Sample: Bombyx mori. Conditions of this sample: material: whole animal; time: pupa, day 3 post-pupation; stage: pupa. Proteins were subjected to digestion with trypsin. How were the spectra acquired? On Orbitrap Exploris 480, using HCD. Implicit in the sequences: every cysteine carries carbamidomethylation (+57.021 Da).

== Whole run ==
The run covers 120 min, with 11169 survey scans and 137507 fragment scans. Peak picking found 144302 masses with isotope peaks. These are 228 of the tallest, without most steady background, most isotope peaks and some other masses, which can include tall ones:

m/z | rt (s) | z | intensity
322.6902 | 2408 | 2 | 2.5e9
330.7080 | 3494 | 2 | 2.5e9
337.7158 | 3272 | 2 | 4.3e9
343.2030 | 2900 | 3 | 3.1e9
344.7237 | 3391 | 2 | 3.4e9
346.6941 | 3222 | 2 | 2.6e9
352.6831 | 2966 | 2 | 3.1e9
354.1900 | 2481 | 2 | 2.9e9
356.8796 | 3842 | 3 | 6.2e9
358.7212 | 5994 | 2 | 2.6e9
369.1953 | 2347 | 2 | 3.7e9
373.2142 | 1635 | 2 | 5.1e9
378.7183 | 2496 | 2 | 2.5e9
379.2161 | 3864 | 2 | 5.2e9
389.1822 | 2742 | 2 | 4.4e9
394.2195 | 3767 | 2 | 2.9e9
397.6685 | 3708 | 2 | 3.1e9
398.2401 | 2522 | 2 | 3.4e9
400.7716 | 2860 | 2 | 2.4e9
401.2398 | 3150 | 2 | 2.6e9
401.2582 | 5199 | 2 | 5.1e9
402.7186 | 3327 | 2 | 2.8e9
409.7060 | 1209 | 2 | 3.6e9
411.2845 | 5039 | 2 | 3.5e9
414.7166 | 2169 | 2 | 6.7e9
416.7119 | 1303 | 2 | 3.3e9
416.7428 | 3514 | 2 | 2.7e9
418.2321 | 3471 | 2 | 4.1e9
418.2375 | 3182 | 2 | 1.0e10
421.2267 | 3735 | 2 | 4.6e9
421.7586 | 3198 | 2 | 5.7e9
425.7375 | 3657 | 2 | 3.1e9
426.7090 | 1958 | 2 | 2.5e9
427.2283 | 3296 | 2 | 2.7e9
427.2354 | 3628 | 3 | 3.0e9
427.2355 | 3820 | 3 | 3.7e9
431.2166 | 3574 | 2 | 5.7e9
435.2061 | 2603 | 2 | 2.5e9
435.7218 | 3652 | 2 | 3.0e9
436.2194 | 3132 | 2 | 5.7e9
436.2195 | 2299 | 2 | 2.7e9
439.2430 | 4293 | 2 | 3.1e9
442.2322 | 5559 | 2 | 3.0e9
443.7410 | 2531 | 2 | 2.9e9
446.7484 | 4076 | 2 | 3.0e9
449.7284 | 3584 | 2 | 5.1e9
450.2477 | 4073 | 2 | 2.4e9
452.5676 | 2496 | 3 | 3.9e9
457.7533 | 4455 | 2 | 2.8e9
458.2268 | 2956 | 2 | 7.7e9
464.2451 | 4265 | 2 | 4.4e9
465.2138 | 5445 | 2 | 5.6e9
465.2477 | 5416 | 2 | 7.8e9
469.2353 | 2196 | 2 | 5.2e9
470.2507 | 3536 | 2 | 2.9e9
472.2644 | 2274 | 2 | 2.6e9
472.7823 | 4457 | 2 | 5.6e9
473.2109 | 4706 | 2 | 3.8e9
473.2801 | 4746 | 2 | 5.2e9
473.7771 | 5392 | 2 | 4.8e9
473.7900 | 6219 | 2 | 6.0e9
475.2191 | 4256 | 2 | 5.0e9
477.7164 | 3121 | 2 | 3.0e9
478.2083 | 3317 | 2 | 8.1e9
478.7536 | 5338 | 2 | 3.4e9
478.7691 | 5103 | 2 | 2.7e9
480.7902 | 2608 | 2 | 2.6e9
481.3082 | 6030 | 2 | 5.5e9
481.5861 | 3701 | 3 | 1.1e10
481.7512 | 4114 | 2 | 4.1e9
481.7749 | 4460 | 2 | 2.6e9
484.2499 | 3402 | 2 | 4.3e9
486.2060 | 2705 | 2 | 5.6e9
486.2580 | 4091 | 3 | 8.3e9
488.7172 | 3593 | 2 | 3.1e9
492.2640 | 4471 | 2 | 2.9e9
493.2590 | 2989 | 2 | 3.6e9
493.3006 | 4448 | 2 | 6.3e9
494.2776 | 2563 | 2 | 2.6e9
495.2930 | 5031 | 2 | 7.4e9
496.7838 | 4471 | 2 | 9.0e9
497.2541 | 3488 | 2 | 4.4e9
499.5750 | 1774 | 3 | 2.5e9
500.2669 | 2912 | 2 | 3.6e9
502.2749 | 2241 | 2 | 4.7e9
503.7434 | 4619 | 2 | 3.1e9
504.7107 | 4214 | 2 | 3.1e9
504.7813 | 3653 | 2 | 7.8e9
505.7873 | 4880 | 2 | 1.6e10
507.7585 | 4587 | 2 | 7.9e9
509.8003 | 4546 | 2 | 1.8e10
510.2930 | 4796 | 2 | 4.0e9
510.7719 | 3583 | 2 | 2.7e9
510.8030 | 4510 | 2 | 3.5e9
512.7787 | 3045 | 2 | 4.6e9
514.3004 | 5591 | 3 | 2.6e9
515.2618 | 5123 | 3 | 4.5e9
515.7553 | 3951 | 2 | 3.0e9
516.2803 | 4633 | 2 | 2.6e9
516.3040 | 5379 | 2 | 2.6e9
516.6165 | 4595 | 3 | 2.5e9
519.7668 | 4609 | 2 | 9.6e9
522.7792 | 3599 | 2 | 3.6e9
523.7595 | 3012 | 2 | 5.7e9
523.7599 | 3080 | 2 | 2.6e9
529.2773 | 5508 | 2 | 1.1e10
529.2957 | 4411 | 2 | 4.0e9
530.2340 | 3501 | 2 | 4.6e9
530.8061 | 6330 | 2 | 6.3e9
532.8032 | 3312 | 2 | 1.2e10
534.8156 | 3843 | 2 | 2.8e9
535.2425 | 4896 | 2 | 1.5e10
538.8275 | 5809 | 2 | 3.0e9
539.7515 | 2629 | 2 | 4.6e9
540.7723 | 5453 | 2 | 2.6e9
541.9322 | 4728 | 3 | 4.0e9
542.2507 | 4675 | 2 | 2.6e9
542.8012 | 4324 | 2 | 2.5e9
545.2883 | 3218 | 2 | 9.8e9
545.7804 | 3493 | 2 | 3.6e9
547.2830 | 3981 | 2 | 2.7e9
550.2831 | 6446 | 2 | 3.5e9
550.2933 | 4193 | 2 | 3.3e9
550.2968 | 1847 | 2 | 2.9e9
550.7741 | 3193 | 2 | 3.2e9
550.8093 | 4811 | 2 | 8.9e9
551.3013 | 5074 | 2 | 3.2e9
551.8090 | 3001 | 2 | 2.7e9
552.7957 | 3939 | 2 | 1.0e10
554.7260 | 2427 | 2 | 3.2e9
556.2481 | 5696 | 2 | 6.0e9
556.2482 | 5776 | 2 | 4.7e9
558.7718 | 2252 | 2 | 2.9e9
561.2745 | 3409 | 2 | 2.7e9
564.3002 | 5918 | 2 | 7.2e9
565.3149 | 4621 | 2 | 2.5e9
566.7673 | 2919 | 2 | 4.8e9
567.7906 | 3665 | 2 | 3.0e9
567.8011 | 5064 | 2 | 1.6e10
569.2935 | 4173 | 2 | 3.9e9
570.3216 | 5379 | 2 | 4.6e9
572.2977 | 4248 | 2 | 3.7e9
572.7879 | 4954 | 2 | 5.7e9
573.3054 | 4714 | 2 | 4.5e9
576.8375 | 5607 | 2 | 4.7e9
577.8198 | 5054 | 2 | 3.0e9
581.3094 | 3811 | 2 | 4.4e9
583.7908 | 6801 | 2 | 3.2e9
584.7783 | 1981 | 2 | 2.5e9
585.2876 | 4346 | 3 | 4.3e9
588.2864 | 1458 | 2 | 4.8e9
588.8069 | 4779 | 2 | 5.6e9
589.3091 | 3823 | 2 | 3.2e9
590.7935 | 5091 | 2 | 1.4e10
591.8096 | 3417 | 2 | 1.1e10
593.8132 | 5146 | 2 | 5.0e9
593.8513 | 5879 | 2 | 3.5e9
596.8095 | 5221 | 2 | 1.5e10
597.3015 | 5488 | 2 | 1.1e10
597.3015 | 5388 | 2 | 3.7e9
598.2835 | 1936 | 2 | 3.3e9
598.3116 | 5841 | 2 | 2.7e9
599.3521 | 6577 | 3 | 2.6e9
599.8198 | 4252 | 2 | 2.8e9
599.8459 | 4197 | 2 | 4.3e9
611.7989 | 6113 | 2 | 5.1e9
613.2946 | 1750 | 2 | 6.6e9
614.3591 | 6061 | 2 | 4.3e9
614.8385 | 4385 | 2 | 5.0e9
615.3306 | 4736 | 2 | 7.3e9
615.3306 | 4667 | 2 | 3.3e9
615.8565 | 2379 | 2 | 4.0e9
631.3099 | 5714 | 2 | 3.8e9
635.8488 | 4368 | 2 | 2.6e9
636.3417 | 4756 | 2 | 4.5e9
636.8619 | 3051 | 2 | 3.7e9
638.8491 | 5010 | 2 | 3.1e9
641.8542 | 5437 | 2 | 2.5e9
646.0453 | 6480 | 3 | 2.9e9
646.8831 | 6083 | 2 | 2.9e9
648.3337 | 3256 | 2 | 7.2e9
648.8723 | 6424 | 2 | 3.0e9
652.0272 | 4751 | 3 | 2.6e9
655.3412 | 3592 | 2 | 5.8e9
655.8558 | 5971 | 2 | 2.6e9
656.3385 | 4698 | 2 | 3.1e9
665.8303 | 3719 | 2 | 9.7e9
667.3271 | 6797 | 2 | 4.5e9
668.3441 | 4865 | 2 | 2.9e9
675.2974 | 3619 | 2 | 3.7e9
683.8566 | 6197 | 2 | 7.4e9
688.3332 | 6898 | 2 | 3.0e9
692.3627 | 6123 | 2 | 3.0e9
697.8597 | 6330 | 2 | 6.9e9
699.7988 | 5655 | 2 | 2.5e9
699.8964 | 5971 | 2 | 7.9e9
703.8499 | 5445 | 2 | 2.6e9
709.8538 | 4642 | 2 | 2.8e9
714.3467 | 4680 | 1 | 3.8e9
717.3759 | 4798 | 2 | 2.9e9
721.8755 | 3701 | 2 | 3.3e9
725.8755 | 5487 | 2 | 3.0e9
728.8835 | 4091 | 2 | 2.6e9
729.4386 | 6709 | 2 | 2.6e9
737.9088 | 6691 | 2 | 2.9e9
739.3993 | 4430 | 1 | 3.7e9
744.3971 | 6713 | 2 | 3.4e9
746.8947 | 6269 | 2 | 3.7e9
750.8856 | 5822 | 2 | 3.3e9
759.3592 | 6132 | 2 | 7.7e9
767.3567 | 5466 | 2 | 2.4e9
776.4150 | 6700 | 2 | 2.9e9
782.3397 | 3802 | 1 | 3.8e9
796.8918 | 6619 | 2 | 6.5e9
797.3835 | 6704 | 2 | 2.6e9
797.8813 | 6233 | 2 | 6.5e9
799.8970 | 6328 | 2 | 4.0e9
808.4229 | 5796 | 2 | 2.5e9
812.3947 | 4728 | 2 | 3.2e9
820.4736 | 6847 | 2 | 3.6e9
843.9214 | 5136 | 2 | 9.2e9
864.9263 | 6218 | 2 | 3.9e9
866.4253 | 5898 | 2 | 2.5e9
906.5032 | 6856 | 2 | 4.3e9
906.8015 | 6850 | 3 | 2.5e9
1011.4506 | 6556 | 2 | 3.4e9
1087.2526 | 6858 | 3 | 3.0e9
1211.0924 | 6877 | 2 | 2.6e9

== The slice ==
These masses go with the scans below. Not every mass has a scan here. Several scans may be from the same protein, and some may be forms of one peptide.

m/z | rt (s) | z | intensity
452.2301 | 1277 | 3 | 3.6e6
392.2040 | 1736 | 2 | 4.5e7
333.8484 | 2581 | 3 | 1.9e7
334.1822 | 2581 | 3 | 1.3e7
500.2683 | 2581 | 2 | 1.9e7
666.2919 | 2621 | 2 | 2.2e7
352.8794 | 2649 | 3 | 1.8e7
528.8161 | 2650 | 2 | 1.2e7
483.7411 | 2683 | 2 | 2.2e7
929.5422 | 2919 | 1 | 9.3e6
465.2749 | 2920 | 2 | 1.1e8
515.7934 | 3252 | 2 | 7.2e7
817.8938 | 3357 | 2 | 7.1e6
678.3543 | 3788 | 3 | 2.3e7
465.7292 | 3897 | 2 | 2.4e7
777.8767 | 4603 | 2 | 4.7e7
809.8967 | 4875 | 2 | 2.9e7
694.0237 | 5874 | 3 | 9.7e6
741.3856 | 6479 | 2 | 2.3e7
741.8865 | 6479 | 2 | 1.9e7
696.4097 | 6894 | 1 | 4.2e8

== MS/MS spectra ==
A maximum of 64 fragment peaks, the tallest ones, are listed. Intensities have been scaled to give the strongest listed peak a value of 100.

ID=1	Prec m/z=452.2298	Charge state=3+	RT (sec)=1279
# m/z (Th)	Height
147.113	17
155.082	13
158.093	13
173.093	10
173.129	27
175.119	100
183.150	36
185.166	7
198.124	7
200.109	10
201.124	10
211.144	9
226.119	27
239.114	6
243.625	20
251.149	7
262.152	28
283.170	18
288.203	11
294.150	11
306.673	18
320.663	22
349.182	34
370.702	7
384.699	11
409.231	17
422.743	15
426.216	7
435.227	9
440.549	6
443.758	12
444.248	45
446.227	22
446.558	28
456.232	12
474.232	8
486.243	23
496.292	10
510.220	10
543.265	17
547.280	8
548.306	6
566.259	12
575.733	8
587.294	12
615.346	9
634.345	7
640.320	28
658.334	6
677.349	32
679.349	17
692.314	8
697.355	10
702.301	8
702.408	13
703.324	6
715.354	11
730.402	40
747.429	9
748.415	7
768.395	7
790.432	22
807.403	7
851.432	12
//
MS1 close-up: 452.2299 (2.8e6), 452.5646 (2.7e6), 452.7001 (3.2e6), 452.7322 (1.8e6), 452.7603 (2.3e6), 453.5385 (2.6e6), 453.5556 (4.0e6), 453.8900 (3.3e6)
Interpretation: unidentified

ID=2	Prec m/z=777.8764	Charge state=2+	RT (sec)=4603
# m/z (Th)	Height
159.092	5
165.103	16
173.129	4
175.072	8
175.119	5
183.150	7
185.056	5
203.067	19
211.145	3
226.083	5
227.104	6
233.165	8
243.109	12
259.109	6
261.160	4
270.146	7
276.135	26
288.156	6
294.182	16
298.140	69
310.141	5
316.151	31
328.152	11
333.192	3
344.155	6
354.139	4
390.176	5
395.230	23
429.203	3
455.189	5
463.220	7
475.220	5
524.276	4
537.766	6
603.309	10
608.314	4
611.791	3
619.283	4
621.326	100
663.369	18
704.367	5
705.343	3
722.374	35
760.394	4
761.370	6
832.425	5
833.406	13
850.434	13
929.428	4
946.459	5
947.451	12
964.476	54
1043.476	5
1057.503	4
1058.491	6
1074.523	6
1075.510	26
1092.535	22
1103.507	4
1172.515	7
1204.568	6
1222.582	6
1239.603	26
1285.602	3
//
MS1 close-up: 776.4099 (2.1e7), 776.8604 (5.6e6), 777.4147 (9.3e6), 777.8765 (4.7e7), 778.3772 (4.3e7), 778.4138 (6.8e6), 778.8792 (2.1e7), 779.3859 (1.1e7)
Interpretation: DSIFQNQTPETFK, secure, 99%
What each peak is:
175.07,a2
185.06,b2-H2O
203.07,b2
227.10,int PE
233.17,int IF-CO
243.11,int QN
261.16,int IF
276.14,int FQ
288.16,a3
294.18,y2
298.14,b3-H2O
310.14,int TPE-H2O
316.15,b3
328.15,int TPE
344.16,int NQT
390.18,int FQN
395.23,y3
463.22,b4
475.22,int PETF
524.28,y4
537.77,y9-H2O^2
603.31,y5-H2O
611.79,y10-NH3^2
621.33,y5
704.37,y6-H2O
705.34,y6-NH3
722.37,y6
832.43,y7-H2O
833.41,y7-NH3
850.43,y7
946.46,y8-H2O
947.45,y8-NH3
964.48,y8
1074.52,y9-H2O
1075.51,y9-NH3
1092.54,y9
1222.58,y10-NH3
1239.60,y10

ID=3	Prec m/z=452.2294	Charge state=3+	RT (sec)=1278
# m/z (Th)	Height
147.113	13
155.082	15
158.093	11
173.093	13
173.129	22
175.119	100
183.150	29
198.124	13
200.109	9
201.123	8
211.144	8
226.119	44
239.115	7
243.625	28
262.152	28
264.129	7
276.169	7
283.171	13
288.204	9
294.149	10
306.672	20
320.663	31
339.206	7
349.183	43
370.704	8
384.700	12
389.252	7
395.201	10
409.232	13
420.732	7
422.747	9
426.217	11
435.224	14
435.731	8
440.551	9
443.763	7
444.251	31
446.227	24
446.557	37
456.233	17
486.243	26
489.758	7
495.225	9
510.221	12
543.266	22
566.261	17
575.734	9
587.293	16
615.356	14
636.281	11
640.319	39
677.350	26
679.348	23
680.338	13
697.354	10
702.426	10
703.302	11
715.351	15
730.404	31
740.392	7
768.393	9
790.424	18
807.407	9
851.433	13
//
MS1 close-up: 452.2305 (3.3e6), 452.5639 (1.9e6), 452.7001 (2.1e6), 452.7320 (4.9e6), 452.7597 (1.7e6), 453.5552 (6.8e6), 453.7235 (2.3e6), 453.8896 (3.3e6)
Interpretation: unassigned

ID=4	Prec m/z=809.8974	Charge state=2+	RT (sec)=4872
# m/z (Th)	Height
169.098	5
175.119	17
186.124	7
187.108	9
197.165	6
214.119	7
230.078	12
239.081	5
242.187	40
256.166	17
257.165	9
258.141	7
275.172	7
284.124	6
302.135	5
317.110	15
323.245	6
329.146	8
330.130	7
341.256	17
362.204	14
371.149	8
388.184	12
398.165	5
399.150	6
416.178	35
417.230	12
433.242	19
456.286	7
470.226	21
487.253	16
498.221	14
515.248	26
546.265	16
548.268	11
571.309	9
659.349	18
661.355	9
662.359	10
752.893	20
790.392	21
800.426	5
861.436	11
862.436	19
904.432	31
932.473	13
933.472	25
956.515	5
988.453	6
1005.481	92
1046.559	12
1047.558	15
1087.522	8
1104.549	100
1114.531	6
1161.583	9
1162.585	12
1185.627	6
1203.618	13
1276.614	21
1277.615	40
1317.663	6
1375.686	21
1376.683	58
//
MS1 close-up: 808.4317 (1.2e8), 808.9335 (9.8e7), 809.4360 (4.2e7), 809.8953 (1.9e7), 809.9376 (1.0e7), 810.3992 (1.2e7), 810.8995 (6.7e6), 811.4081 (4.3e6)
Interpretation: VSDNVVTNMLENQR, secure, 99%
What each peak is:
169.10,b2-H2O
175.12,y1
186.12,int NV-CO
187.11,b2
214.12,int NV
230.08,int DN
284.12,b3-H2O
302.14,b3
317.11,int SDN
329.15,int DNV
388.18,a4
398.17,b4-H2O
399.15,b4-NH3
416.18,b4
487.25,a5
498.22,b5-NH3
515.25,b5
546.27,y4
659.35,y5
790.39,y6
904.43,y7
988.45,y8-NH3
1005.48,y8
1087.52,y9-NH3
1104.55,y9
1203.62,y10
1317.66,y11

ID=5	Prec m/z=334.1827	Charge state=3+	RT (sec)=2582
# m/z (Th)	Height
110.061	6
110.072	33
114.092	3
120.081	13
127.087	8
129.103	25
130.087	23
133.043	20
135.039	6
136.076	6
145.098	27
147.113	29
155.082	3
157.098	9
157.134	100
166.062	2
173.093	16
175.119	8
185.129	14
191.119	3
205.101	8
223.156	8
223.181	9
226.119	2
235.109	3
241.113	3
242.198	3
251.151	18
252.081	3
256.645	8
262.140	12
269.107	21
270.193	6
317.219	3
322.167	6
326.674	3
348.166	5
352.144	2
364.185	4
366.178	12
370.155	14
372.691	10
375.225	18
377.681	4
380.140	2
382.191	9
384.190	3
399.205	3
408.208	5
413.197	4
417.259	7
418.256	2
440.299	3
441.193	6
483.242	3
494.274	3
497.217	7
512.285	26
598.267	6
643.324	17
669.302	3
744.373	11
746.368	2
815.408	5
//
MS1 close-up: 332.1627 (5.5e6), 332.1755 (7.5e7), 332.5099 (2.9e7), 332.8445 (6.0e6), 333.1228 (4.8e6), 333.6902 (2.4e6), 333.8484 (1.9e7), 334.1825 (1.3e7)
Interpretation: AIATMHLDK selected as M+1, secure, 99%
What each peak is:
110.07,immonium H
129.10,y1-H2O
130.09,y1-NH3
145.10,int AT-CO
147.11,y1
155.08,int AT-H2O
157.13,a2
173.09,int AT
185.13,b2
223.16,int HL-CO
241.11,int MH-CO
251.15,int HL
256.65,y4^2
262.14,y2
269.11,int MH
322.17,y5^2
352.14,int TMH-H2O
366.18,int HLD
370.16,int TMH
372.69,y6^2
375.23,y3
382.19,int MHL
399.21,y7-H2O^2
408.21,y7^2
441.19,int ATMH
483.24,int TMHL
494.27,y4-H2O
497.22,int MHLD
512.29,y4
643.32,y5
744.37,y6
815.41,y7

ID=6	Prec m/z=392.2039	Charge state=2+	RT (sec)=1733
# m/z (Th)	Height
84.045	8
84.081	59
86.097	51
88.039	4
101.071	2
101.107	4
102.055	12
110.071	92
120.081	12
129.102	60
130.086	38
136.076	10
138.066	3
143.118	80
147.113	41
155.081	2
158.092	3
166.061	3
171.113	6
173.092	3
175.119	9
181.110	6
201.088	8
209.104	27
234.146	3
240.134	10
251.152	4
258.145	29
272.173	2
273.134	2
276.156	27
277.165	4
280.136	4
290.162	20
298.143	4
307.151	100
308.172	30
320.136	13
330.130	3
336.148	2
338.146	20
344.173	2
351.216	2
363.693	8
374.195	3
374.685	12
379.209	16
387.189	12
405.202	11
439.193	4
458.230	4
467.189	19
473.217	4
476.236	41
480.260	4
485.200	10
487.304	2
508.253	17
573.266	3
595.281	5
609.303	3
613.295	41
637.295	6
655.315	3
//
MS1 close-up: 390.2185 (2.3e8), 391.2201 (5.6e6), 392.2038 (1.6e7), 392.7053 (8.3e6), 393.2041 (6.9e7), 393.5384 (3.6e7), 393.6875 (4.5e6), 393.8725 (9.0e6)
Interpretation: LGHAEQ[Deamidated]K, probable, 85%; or GLHAEQ[Deamidated]K, outside chance, 15%
What each peak is (first sequence):
84.05,immonium E-H2O
84.08,immonium K-NH3
86.10,immonium L/I
101.11,immonium K
102.06,immonium E
110.07,immonium H
129.10,y1-H2O
130.09,y1-NH3
143.12,a2
147.11,y1
171.11,b2
173.09,int AE-CO
181.11,int HA-CO
201.09,int AE
209.10,int HA
258.15,y2-H2O
276.16,y2
290.16,b3-H2O
298.14,y5-H2O^2
307.15,y5^2
308.17,b3
320.14,int HAE-H2O
330.13,int AEQ[Deamidated]
338.15,int HAE
351.22,a4
379.21,b4
387.19,y3-H2O
405.20,y3
458.23,y4-H2O
467.19,int HAEQ[Deamidated]
476.24,y4
480.26,a5
508.25,b5
595.28,y5-H2O
609.30,a6
613.30,y5
637.30,b6

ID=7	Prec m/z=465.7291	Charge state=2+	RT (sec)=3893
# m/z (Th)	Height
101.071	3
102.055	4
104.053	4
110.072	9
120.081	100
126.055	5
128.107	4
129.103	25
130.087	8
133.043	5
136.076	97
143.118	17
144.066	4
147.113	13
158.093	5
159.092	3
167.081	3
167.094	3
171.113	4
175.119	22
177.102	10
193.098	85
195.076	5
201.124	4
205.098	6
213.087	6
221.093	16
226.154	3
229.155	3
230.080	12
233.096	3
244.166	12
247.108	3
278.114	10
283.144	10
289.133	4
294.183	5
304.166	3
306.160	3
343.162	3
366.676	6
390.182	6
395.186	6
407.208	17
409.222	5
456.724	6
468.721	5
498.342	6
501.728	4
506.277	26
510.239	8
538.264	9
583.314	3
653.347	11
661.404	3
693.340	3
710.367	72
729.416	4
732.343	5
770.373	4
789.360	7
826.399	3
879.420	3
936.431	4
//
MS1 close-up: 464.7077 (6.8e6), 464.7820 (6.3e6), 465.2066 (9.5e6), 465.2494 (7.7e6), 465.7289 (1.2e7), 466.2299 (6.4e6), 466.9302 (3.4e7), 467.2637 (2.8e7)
Interpretation: GYGFVTMR, secure, 99%
What each peak is:
104.05,immonium M
120.08,immonium F
136.08,immonium Y
158.09,y1-NH3
175.12,y1
177.10,int GF-CO
193.10,a2
201.12,int VT
205.10,int GF
221.09,b2
233.10,int TM
278.11,b3
289.13,y2-NH3
304.17,int GFV
306.16,y2
390.18,y3-NH3
407.21,y3
456.72,precursor-H2O^2
506.28,y4
653.35,y5
693.34,y6-NH3
710.37,y6

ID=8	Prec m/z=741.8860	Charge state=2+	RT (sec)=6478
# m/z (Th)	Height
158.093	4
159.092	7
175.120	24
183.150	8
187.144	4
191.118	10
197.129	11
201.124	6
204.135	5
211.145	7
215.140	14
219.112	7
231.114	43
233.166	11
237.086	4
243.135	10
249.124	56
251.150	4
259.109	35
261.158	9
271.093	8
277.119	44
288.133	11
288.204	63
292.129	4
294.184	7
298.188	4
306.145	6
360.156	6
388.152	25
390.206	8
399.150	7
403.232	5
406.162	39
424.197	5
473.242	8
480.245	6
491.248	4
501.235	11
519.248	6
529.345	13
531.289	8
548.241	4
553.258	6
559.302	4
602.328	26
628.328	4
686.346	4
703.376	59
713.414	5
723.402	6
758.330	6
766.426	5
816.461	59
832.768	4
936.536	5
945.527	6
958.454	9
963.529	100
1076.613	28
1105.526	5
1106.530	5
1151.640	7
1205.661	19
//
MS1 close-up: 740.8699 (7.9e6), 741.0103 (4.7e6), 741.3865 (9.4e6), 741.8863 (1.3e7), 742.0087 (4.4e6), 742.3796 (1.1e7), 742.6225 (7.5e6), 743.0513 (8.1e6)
Interpretation: EFEIFLTAQDIR selected as M+1, secure, 99%
What each peak is:
158.09,y1-NH3
175.12,y1
187.14,int LT-CO
197.13,int LT-H2O
215.14,int LT
233.17,int IF-CO
243.14,int EI
249.12,a2
259.11,b2-H2O
261.16,int IF
277.12,b2
288.20,y2
388.15,b3-H2O
390.21,int FEI
403.23,y3
406.16,b3
491.25,a4
501.24,b4-H2O
519.25,b4
531.29,y4
602.33,y5
686.35,y6-NH3
703.38,y6
816.46,y7
945.53,y8-H2O
963.53,y8
1076.61,y9
1205.66,y10

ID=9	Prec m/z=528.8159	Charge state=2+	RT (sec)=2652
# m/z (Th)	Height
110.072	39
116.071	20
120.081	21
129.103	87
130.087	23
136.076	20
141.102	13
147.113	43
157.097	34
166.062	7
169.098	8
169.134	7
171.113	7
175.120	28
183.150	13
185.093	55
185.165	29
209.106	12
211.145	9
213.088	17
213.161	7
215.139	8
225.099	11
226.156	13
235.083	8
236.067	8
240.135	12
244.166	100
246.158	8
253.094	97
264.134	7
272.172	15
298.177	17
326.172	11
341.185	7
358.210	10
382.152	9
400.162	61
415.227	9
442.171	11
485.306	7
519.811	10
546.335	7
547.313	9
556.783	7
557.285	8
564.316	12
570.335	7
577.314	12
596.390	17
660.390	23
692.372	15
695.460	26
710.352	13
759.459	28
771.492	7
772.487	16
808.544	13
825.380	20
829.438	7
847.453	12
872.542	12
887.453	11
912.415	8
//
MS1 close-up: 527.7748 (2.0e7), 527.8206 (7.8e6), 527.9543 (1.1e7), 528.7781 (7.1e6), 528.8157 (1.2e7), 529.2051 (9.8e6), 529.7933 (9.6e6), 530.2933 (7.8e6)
Interpretation: SPIVLM[Oxidation]RPK, secure, 99%
What each peak is:
129.10,y1-H2O
130.09,y1-NH3
147.11,y1
157.10,a2
185.09,b2
226.16,y2-H2O
244.17,y2
298.18,b3
485.31,y8^2
519.81,precursor-H2O^2
570.34,int PIVLM[Oxidation]
596.39,y5-CH4SO
660.39,y5
695.46,y6-CH4SO
759.46,y6
808.54,y7-CH4SO
872.54,y7

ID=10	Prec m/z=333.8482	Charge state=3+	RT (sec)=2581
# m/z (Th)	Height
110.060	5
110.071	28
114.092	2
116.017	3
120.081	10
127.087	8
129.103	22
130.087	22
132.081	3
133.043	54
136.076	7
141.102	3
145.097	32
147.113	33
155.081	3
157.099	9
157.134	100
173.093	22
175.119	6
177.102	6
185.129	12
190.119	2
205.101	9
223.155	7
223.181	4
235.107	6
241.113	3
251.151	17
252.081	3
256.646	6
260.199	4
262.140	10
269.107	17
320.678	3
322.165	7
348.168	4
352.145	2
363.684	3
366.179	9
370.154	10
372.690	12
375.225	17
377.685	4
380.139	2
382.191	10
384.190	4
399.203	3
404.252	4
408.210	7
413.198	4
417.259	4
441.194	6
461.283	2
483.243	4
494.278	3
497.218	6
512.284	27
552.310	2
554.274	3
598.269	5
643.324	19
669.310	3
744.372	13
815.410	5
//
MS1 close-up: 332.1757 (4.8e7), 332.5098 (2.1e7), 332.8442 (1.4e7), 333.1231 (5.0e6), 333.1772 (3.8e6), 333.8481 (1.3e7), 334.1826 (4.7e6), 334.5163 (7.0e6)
Interpretation: AIATMHLDK, secure, 99%
What each peak is:
110.07,immonium H
129.10,y1-H2O
130.09,y1-NH3
145.10,int AT-CO
147.11,y1
155.08,int AT-H2O
157.13,a2
173.09,int AT
185.13,b2
223.16,int HL-CO
241.11,int MH-CO
251.15,int HL
256.65,y4^2
262.14,y2
269.11,int MH
322.17,y5^2
352.15,int TMH-H2O
363.68,y6-H2O^2
366.18,int HLD
370.15,int TMH
372.69,y6^2
375.23,y3
382.19,int MHL
399.20,y7-H2O^2
408.21,y7^2
441.19,int ATMH
483.24,int TMHL
494.28,y4-H2O
497.22,int MHLD
512.28,y4
643.32,y5
744.37,y6
815.41,y7

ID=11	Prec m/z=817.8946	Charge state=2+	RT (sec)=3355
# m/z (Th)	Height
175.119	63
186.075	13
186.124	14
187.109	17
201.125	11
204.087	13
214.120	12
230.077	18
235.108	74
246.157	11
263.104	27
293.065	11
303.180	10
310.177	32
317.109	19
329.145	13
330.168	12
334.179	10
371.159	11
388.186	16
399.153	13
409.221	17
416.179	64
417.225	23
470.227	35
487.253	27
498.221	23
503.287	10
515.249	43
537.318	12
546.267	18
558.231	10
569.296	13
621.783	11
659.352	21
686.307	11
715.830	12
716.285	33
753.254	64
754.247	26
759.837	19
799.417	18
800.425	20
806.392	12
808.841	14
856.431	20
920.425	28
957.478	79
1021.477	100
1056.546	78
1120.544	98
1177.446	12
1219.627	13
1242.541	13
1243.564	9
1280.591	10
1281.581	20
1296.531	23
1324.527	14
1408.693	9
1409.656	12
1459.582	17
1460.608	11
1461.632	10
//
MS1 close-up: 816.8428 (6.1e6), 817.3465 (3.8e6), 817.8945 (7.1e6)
Against scan 4, this peptide measures about 15.99 Da heavier. Shared peaks include that scan's b2, b4, b5, y1, y4 and y5. Moved by the same mass: that scan's y6 to 806.39, y7 to 920.43, y8 to 1021.48, y9 to 1120.54, y10 to 1219.63.
Interpretation: VSDNVVTNM[Oxidation]LENQR, secure, 99%
What each peak is:
175.12,y1
187.11,b2
303.18,y2
317.11,int SDN
329.15,int DNV
388.19,a4
399.15,b4-NH3
416.18,b4
417.23,y3
487.25,a5
498.22,b5-NH3
515.25,b5
546.27,y4
659.35,y5
715.83,y12-H2O^2
759.84,y13-NH3^2
806.39,y6
856.43,y7-CH4SO
920.43,y7
957.48,y8-CH4SO
1021.48,y8
1056.55,y9-CH4SO
1120.54,y9
1219.63,y10

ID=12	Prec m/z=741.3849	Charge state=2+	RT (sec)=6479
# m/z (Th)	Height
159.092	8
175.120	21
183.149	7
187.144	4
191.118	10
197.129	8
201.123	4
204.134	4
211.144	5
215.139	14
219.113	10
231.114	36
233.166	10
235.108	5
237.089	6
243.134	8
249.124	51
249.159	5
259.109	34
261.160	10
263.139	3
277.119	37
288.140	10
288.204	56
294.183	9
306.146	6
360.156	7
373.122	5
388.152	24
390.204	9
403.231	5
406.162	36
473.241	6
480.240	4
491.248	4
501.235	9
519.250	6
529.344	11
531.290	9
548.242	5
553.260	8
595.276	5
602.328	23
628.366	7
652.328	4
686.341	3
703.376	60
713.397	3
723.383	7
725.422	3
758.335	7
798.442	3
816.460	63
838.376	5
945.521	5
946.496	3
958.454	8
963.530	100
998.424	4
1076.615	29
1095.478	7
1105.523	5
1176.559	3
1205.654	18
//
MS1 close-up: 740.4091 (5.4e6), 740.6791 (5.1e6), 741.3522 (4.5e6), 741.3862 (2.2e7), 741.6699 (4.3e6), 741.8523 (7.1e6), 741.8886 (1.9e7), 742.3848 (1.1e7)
Interpretation: EFEIFLTAQDIR, secure, 99%
What each peak is:
175.12,y1
187.14,int LT-CO
197.13,int LT-H2O
215.14,int LT
233.17,int IF-CO
243.13,int EI
249.12,a2
259.11,b2-H2O
261.16,int IF
277.12,b2
288.20,y2
388.15,b3-H2O
390.20,int FEI
403.23,y3
406.16,b3
491.25,a4
501.24,b4-H2O
519.25,b4
531.29,y4
602.33,y5
703.38,y6
798.44,y7-H2O
816.46,y7
945.52,y8-H2O
946.50,y8-NH3
963.53,y8
1076.62,y9
1176.56,b10-H2O
1205.65,y10

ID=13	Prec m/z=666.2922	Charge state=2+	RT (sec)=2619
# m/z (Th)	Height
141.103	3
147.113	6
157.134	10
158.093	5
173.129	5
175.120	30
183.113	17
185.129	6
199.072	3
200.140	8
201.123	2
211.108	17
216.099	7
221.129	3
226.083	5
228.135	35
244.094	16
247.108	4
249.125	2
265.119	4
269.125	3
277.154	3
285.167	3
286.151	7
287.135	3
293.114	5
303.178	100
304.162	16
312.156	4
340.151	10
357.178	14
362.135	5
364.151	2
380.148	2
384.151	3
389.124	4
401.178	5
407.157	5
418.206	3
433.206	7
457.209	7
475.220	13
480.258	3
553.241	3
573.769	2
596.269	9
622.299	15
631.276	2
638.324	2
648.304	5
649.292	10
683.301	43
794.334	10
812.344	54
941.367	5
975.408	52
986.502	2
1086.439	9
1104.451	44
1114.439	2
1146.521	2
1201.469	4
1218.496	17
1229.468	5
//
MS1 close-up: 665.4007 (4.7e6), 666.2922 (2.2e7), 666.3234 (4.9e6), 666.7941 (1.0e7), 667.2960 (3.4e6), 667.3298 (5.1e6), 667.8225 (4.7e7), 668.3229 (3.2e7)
Interpretation: LNEYESYEER, secure, 99%
What each peak is:
158.09,y1-NH3
175.12,y1
200.14,a2
211.11,b2-NH3
216.10,int NE-CO
226.08,int NE-H2O
228.14,b2
244.09,int NE
265.12,int EY-CO
286.15,y2-H2O
287.14,y2-NH3
293.11,int EY
304.16,y2
340.15,b3-NH3
357.18,b3
362.14,int YES-H2O
380.15,int YES
407.16,int NEY
433.21,y3
596.27,y4
631.28,b5-H2O
683.30,y5
794.33,y6-H2O
812.34,y6
975.41,y7
1086.44,y8-H2O
1104.45,y8
1201.47,y9-NH3
1218.50,y9

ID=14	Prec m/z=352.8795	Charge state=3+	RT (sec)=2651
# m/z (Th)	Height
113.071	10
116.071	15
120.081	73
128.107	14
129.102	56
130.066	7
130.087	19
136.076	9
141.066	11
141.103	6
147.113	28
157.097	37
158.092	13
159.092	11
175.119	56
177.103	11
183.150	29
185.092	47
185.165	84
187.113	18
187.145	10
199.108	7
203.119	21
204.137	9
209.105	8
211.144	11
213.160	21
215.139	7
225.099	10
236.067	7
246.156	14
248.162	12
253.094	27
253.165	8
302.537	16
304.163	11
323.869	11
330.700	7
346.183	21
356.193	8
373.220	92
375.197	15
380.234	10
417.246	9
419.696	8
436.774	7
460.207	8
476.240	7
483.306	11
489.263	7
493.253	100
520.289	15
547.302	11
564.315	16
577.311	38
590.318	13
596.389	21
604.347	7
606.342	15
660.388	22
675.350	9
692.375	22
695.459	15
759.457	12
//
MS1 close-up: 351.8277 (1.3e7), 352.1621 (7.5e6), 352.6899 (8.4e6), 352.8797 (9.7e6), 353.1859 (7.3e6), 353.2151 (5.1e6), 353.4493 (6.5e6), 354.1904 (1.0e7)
Same neutral mass as scan 9, at another charge and at about the same time. The peaks in common include scan 9's b2, y1, y5 and y6.
Interpretation: SPIVLM[Oxidation]RPK, secure, 99%
What each peak is:
129.10,y1-H2O
130.09,y1-NH3
147.11,y1
157.10,a2
185.09,b2
323.87,y8^3
330.70,y5^2
380.23,y6^2
436.77,y7^2
483.31,y4-CH4SO
547.30,y4
596.39,y5-CH4SO
660.39,y5
695.46,y6-CH4SO
759.46,y6

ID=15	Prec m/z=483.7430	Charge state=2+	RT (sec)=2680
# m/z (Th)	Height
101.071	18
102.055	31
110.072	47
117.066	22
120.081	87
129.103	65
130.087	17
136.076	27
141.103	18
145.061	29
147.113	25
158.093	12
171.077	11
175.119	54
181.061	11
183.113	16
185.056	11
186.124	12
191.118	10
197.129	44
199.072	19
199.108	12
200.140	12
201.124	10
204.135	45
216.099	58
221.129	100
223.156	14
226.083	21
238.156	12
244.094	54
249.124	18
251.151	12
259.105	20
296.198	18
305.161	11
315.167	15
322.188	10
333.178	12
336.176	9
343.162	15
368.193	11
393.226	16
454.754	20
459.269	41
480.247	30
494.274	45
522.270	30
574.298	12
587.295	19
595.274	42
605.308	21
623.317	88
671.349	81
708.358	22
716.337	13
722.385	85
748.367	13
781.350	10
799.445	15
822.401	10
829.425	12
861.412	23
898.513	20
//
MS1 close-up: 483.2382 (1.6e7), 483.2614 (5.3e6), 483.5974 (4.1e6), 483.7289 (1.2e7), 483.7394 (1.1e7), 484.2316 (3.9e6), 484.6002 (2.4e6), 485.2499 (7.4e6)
Interpretation: NEVETAFR selected as M+1, secure, 99%
What each peak is:
102.06,immonium E
120.08,immonium F
158.09,y1-NH3
175.12,y1
216.10,a2
226.08,b2-H2O
244.09,b2
305.16,y2-NH3
315.17,a3
322.19,y2
343.16,b3
393.23,y3
494.27,y4
605.31,y5-H2O
623.32,y5
722.39,y6

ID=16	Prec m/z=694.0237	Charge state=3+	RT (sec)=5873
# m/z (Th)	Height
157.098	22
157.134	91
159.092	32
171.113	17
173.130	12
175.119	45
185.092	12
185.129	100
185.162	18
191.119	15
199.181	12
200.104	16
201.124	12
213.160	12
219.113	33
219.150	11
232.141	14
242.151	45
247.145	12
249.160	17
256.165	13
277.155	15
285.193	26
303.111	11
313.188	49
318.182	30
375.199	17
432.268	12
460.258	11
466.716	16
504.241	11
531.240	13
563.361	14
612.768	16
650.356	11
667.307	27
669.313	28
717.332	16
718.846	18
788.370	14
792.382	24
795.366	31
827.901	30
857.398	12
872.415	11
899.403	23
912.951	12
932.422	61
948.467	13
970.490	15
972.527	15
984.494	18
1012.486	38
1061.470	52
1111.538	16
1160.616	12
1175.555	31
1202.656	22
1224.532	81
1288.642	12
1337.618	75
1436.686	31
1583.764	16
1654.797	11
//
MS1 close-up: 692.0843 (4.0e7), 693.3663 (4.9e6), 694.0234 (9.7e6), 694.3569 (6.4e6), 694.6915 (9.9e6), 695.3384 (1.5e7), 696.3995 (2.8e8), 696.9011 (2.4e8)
Interpretation: IAAGIAFVLYEHQYEAER, secure, 99%
What each peak is:
157.13,a2
171.11,int GI
175.12,y1
185.13,b2
191.12,int AF-CO
200.10,int AAG
213.16,int VL
219.11,int AF
219.15,int FV-CO
242.15,int AGI
247.15,int FV
249.16,int LY-CO
256.17,b3
277.16,int LY
285.19,a4
313.19,b4
318.18,int AFV
375.20,y3
466.72,y7^2
504.24,y4
531.24,y8^2
612.77,y9^2
667.31,y5
669.31,y10^2
718.85,y11^2
792.38,y12^2
795.37,y6
827.90,y13^2
912.95,y15^2
932.42,y7
948.47,y16^2
1061.47,y8
1224.53,y9
1337.62,y10
1436.69,y11
1583.76,y12
1654.80,y13

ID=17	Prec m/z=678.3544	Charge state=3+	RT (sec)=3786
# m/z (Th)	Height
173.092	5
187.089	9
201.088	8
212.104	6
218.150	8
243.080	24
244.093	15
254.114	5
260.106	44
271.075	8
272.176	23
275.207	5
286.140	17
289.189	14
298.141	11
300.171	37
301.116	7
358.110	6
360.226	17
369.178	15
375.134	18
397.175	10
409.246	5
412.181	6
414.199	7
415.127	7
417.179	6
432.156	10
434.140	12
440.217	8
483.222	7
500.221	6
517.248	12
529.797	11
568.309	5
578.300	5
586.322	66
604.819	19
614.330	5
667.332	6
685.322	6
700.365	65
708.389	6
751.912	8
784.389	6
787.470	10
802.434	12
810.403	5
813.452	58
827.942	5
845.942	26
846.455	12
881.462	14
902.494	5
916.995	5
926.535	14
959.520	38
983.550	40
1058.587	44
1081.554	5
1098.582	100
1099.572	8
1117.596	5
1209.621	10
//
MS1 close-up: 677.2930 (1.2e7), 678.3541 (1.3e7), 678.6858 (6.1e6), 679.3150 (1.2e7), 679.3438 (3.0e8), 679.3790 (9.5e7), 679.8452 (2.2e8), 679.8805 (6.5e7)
Interpretation: EAAASTSAARPITVEGAAGFR, probable, 90%
What each peak is:
173.09,a2
201.09,b2
254.11,b3-H2O
412.18,b5-H2O
578.30,y6
614.33,b13^2
708.39,y14^2
751.91,y15^2
802.43,y16^2
845.94,y17^2
881.46,y18^2
917.00,y19^2
1099.57,y11-H2O
1117.60,y11
1209.62,b13-H2O

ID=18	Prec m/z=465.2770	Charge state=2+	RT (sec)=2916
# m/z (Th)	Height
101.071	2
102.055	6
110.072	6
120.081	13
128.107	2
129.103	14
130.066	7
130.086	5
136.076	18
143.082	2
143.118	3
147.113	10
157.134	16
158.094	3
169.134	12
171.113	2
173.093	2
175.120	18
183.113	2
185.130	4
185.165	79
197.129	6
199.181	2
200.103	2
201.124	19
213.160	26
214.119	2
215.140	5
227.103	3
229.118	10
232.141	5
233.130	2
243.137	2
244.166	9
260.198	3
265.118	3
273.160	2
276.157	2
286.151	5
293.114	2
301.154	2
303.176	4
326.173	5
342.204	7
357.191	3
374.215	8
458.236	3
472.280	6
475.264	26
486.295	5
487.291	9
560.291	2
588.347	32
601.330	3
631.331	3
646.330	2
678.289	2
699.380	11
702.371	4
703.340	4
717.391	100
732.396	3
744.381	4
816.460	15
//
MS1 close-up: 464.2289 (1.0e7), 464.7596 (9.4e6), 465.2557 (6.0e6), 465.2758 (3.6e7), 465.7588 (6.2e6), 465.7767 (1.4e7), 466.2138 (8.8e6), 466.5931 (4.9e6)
Interpretation: LVELTAQR, secure, 99%
What each peak is:
101.07,immonium Q
102.06,immonium E
158.09,y1-NH3
173.09,int TA
175.12,y1
185.17,a2
197.13,int LT-H2O
200.10,int AQ
201.12,int VE-CO
213.16,b2
215.14,int LT
229.12,int VE
243.14,int EL
286.15,y2-NH3
301.15,int TAQ
303.18,y2
342.20,b3
357.19,y3-NH3
374.22,y3
458.24,y4-NH3
475.26,y4
588.35,y5
699.38,y6-H2O
717.39,y6
816.46,y7

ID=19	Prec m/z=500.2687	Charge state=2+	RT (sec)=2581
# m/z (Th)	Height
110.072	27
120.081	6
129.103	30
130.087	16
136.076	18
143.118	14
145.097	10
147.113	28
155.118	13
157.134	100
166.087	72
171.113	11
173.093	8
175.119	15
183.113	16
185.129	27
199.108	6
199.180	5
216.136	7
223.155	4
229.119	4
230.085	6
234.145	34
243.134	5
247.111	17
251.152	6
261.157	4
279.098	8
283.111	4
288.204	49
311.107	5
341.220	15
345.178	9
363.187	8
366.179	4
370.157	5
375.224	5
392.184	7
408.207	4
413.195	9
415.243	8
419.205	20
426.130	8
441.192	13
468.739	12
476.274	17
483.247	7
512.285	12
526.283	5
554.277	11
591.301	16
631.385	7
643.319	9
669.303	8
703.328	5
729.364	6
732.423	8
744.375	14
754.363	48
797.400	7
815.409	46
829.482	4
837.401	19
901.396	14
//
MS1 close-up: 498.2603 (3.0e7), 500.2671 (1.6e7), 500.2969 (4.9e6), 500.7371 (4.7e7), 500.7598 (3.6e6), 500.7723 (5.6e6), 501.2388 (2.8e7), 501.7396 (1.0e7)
Same neutral mass as scan 10, at another charge and at about the same time. Recurring here: that scan's b2, y1, y3, y4, y5, y6, y7 and y7^2.
Interpretation: AIATMHLDK, secure, 99%
What each peak is:
110.07,immonium H
129.10,y1-H2O
130.09,y1-NH3
147.11,y1
157.13,a2
185.13,b2
366.18,int HLD
370.16,int TMH
375.22,y3
408.21,y7^2
441.19,int ATMH
512.29,y4
643.32,y5
744.38,y6
797.40,y7-H2O
815.41,y7
Probable second peptide in the scan: VM[Oxidation]YDLESK/2 at m/z 500.74, with y2 234.15, b2 247.11, y3 363.19, y4 476.27, y5 591.30, y6 754.36, y7 901.40

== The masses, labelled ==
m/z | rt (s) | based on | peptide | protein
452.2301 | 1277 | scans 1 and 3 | no label | -
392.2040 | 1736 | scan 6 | LGHAEQ[Deamidated]K | RCC1-like domain-containing protein (A0A8R2C9M4)
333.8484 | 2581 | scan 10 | AIATMHLDK | Fatty acid synthase (O01678)
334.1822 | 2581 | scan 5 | AIATMHLDK selected as M+1 | Fatty acid synthase (O01678)
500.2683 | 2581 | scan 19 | AIATMHLDK | Fatty acid synthase (O01678)
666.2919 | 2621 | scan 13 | LNEYESYEER | Fatty acid synthase (O01678)
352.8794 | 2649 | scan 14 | SPIVLM[Oxidation]RPK | Fatty acid synthase (O01678)
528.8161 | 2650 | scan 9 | SPIVLM[Oxidation]RPK | Fatty acid synthase (O01678)
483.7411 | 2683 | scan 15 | NEVETAFR selected as M+1 | Fatty acid synthase (O01678)
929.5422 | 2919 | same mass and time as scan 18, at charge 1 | LVELTAQR | Fatty acid synthase (O01678)
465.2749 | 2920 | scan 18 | LVELTAQR | Fatty acid synthase (O01678)
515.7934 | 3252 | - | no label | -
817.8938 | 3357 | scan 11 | VSDNVVTNM[Oxidation]LENQR | Fatty acid synthase (O01678)
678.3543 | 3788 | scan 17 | EAAASTSAARPITVEGAAGFR | Fatty acid synthase (O01678)
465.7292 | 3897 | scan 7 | GYGFVTMR | elav
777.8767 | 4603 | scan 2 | DSIFQNQTPETFK | Fatty acid synthase (O01678)
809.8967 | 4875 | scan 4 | VSDNVVTNMLENQR | Fatty acid synthase (O01678)
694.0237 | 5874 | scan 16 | IAAGIAFVLYEHQYEAER | elav
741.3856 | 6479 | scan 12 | EFEIFLTAQDIR | Fatty acid synthase (O01678)
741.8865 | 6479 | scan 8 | EFEIFLTAQDIR selected as M+1 | Fatty acid synthase (O01678)
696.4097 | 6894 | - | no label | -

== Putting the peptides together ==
- Scans 2, 4, 5, 8, 9, 10, 11, 12, 13, 14, 15, 17, 18 and 19: 9 peptides of Fatty acid synthase (O01678). These scans cover residues 1726-1733, 1870-1882, 1889-1897, 2060-2071, 2078-2106, 2285-2294, 2340-2348 and 2405-2418 of its 2422 residues.
- Scans 7 and 16: 2 peptides of ELAV (elav, A1Z087). These scans cover residues 140-157 and 263-270 of its 301 residues.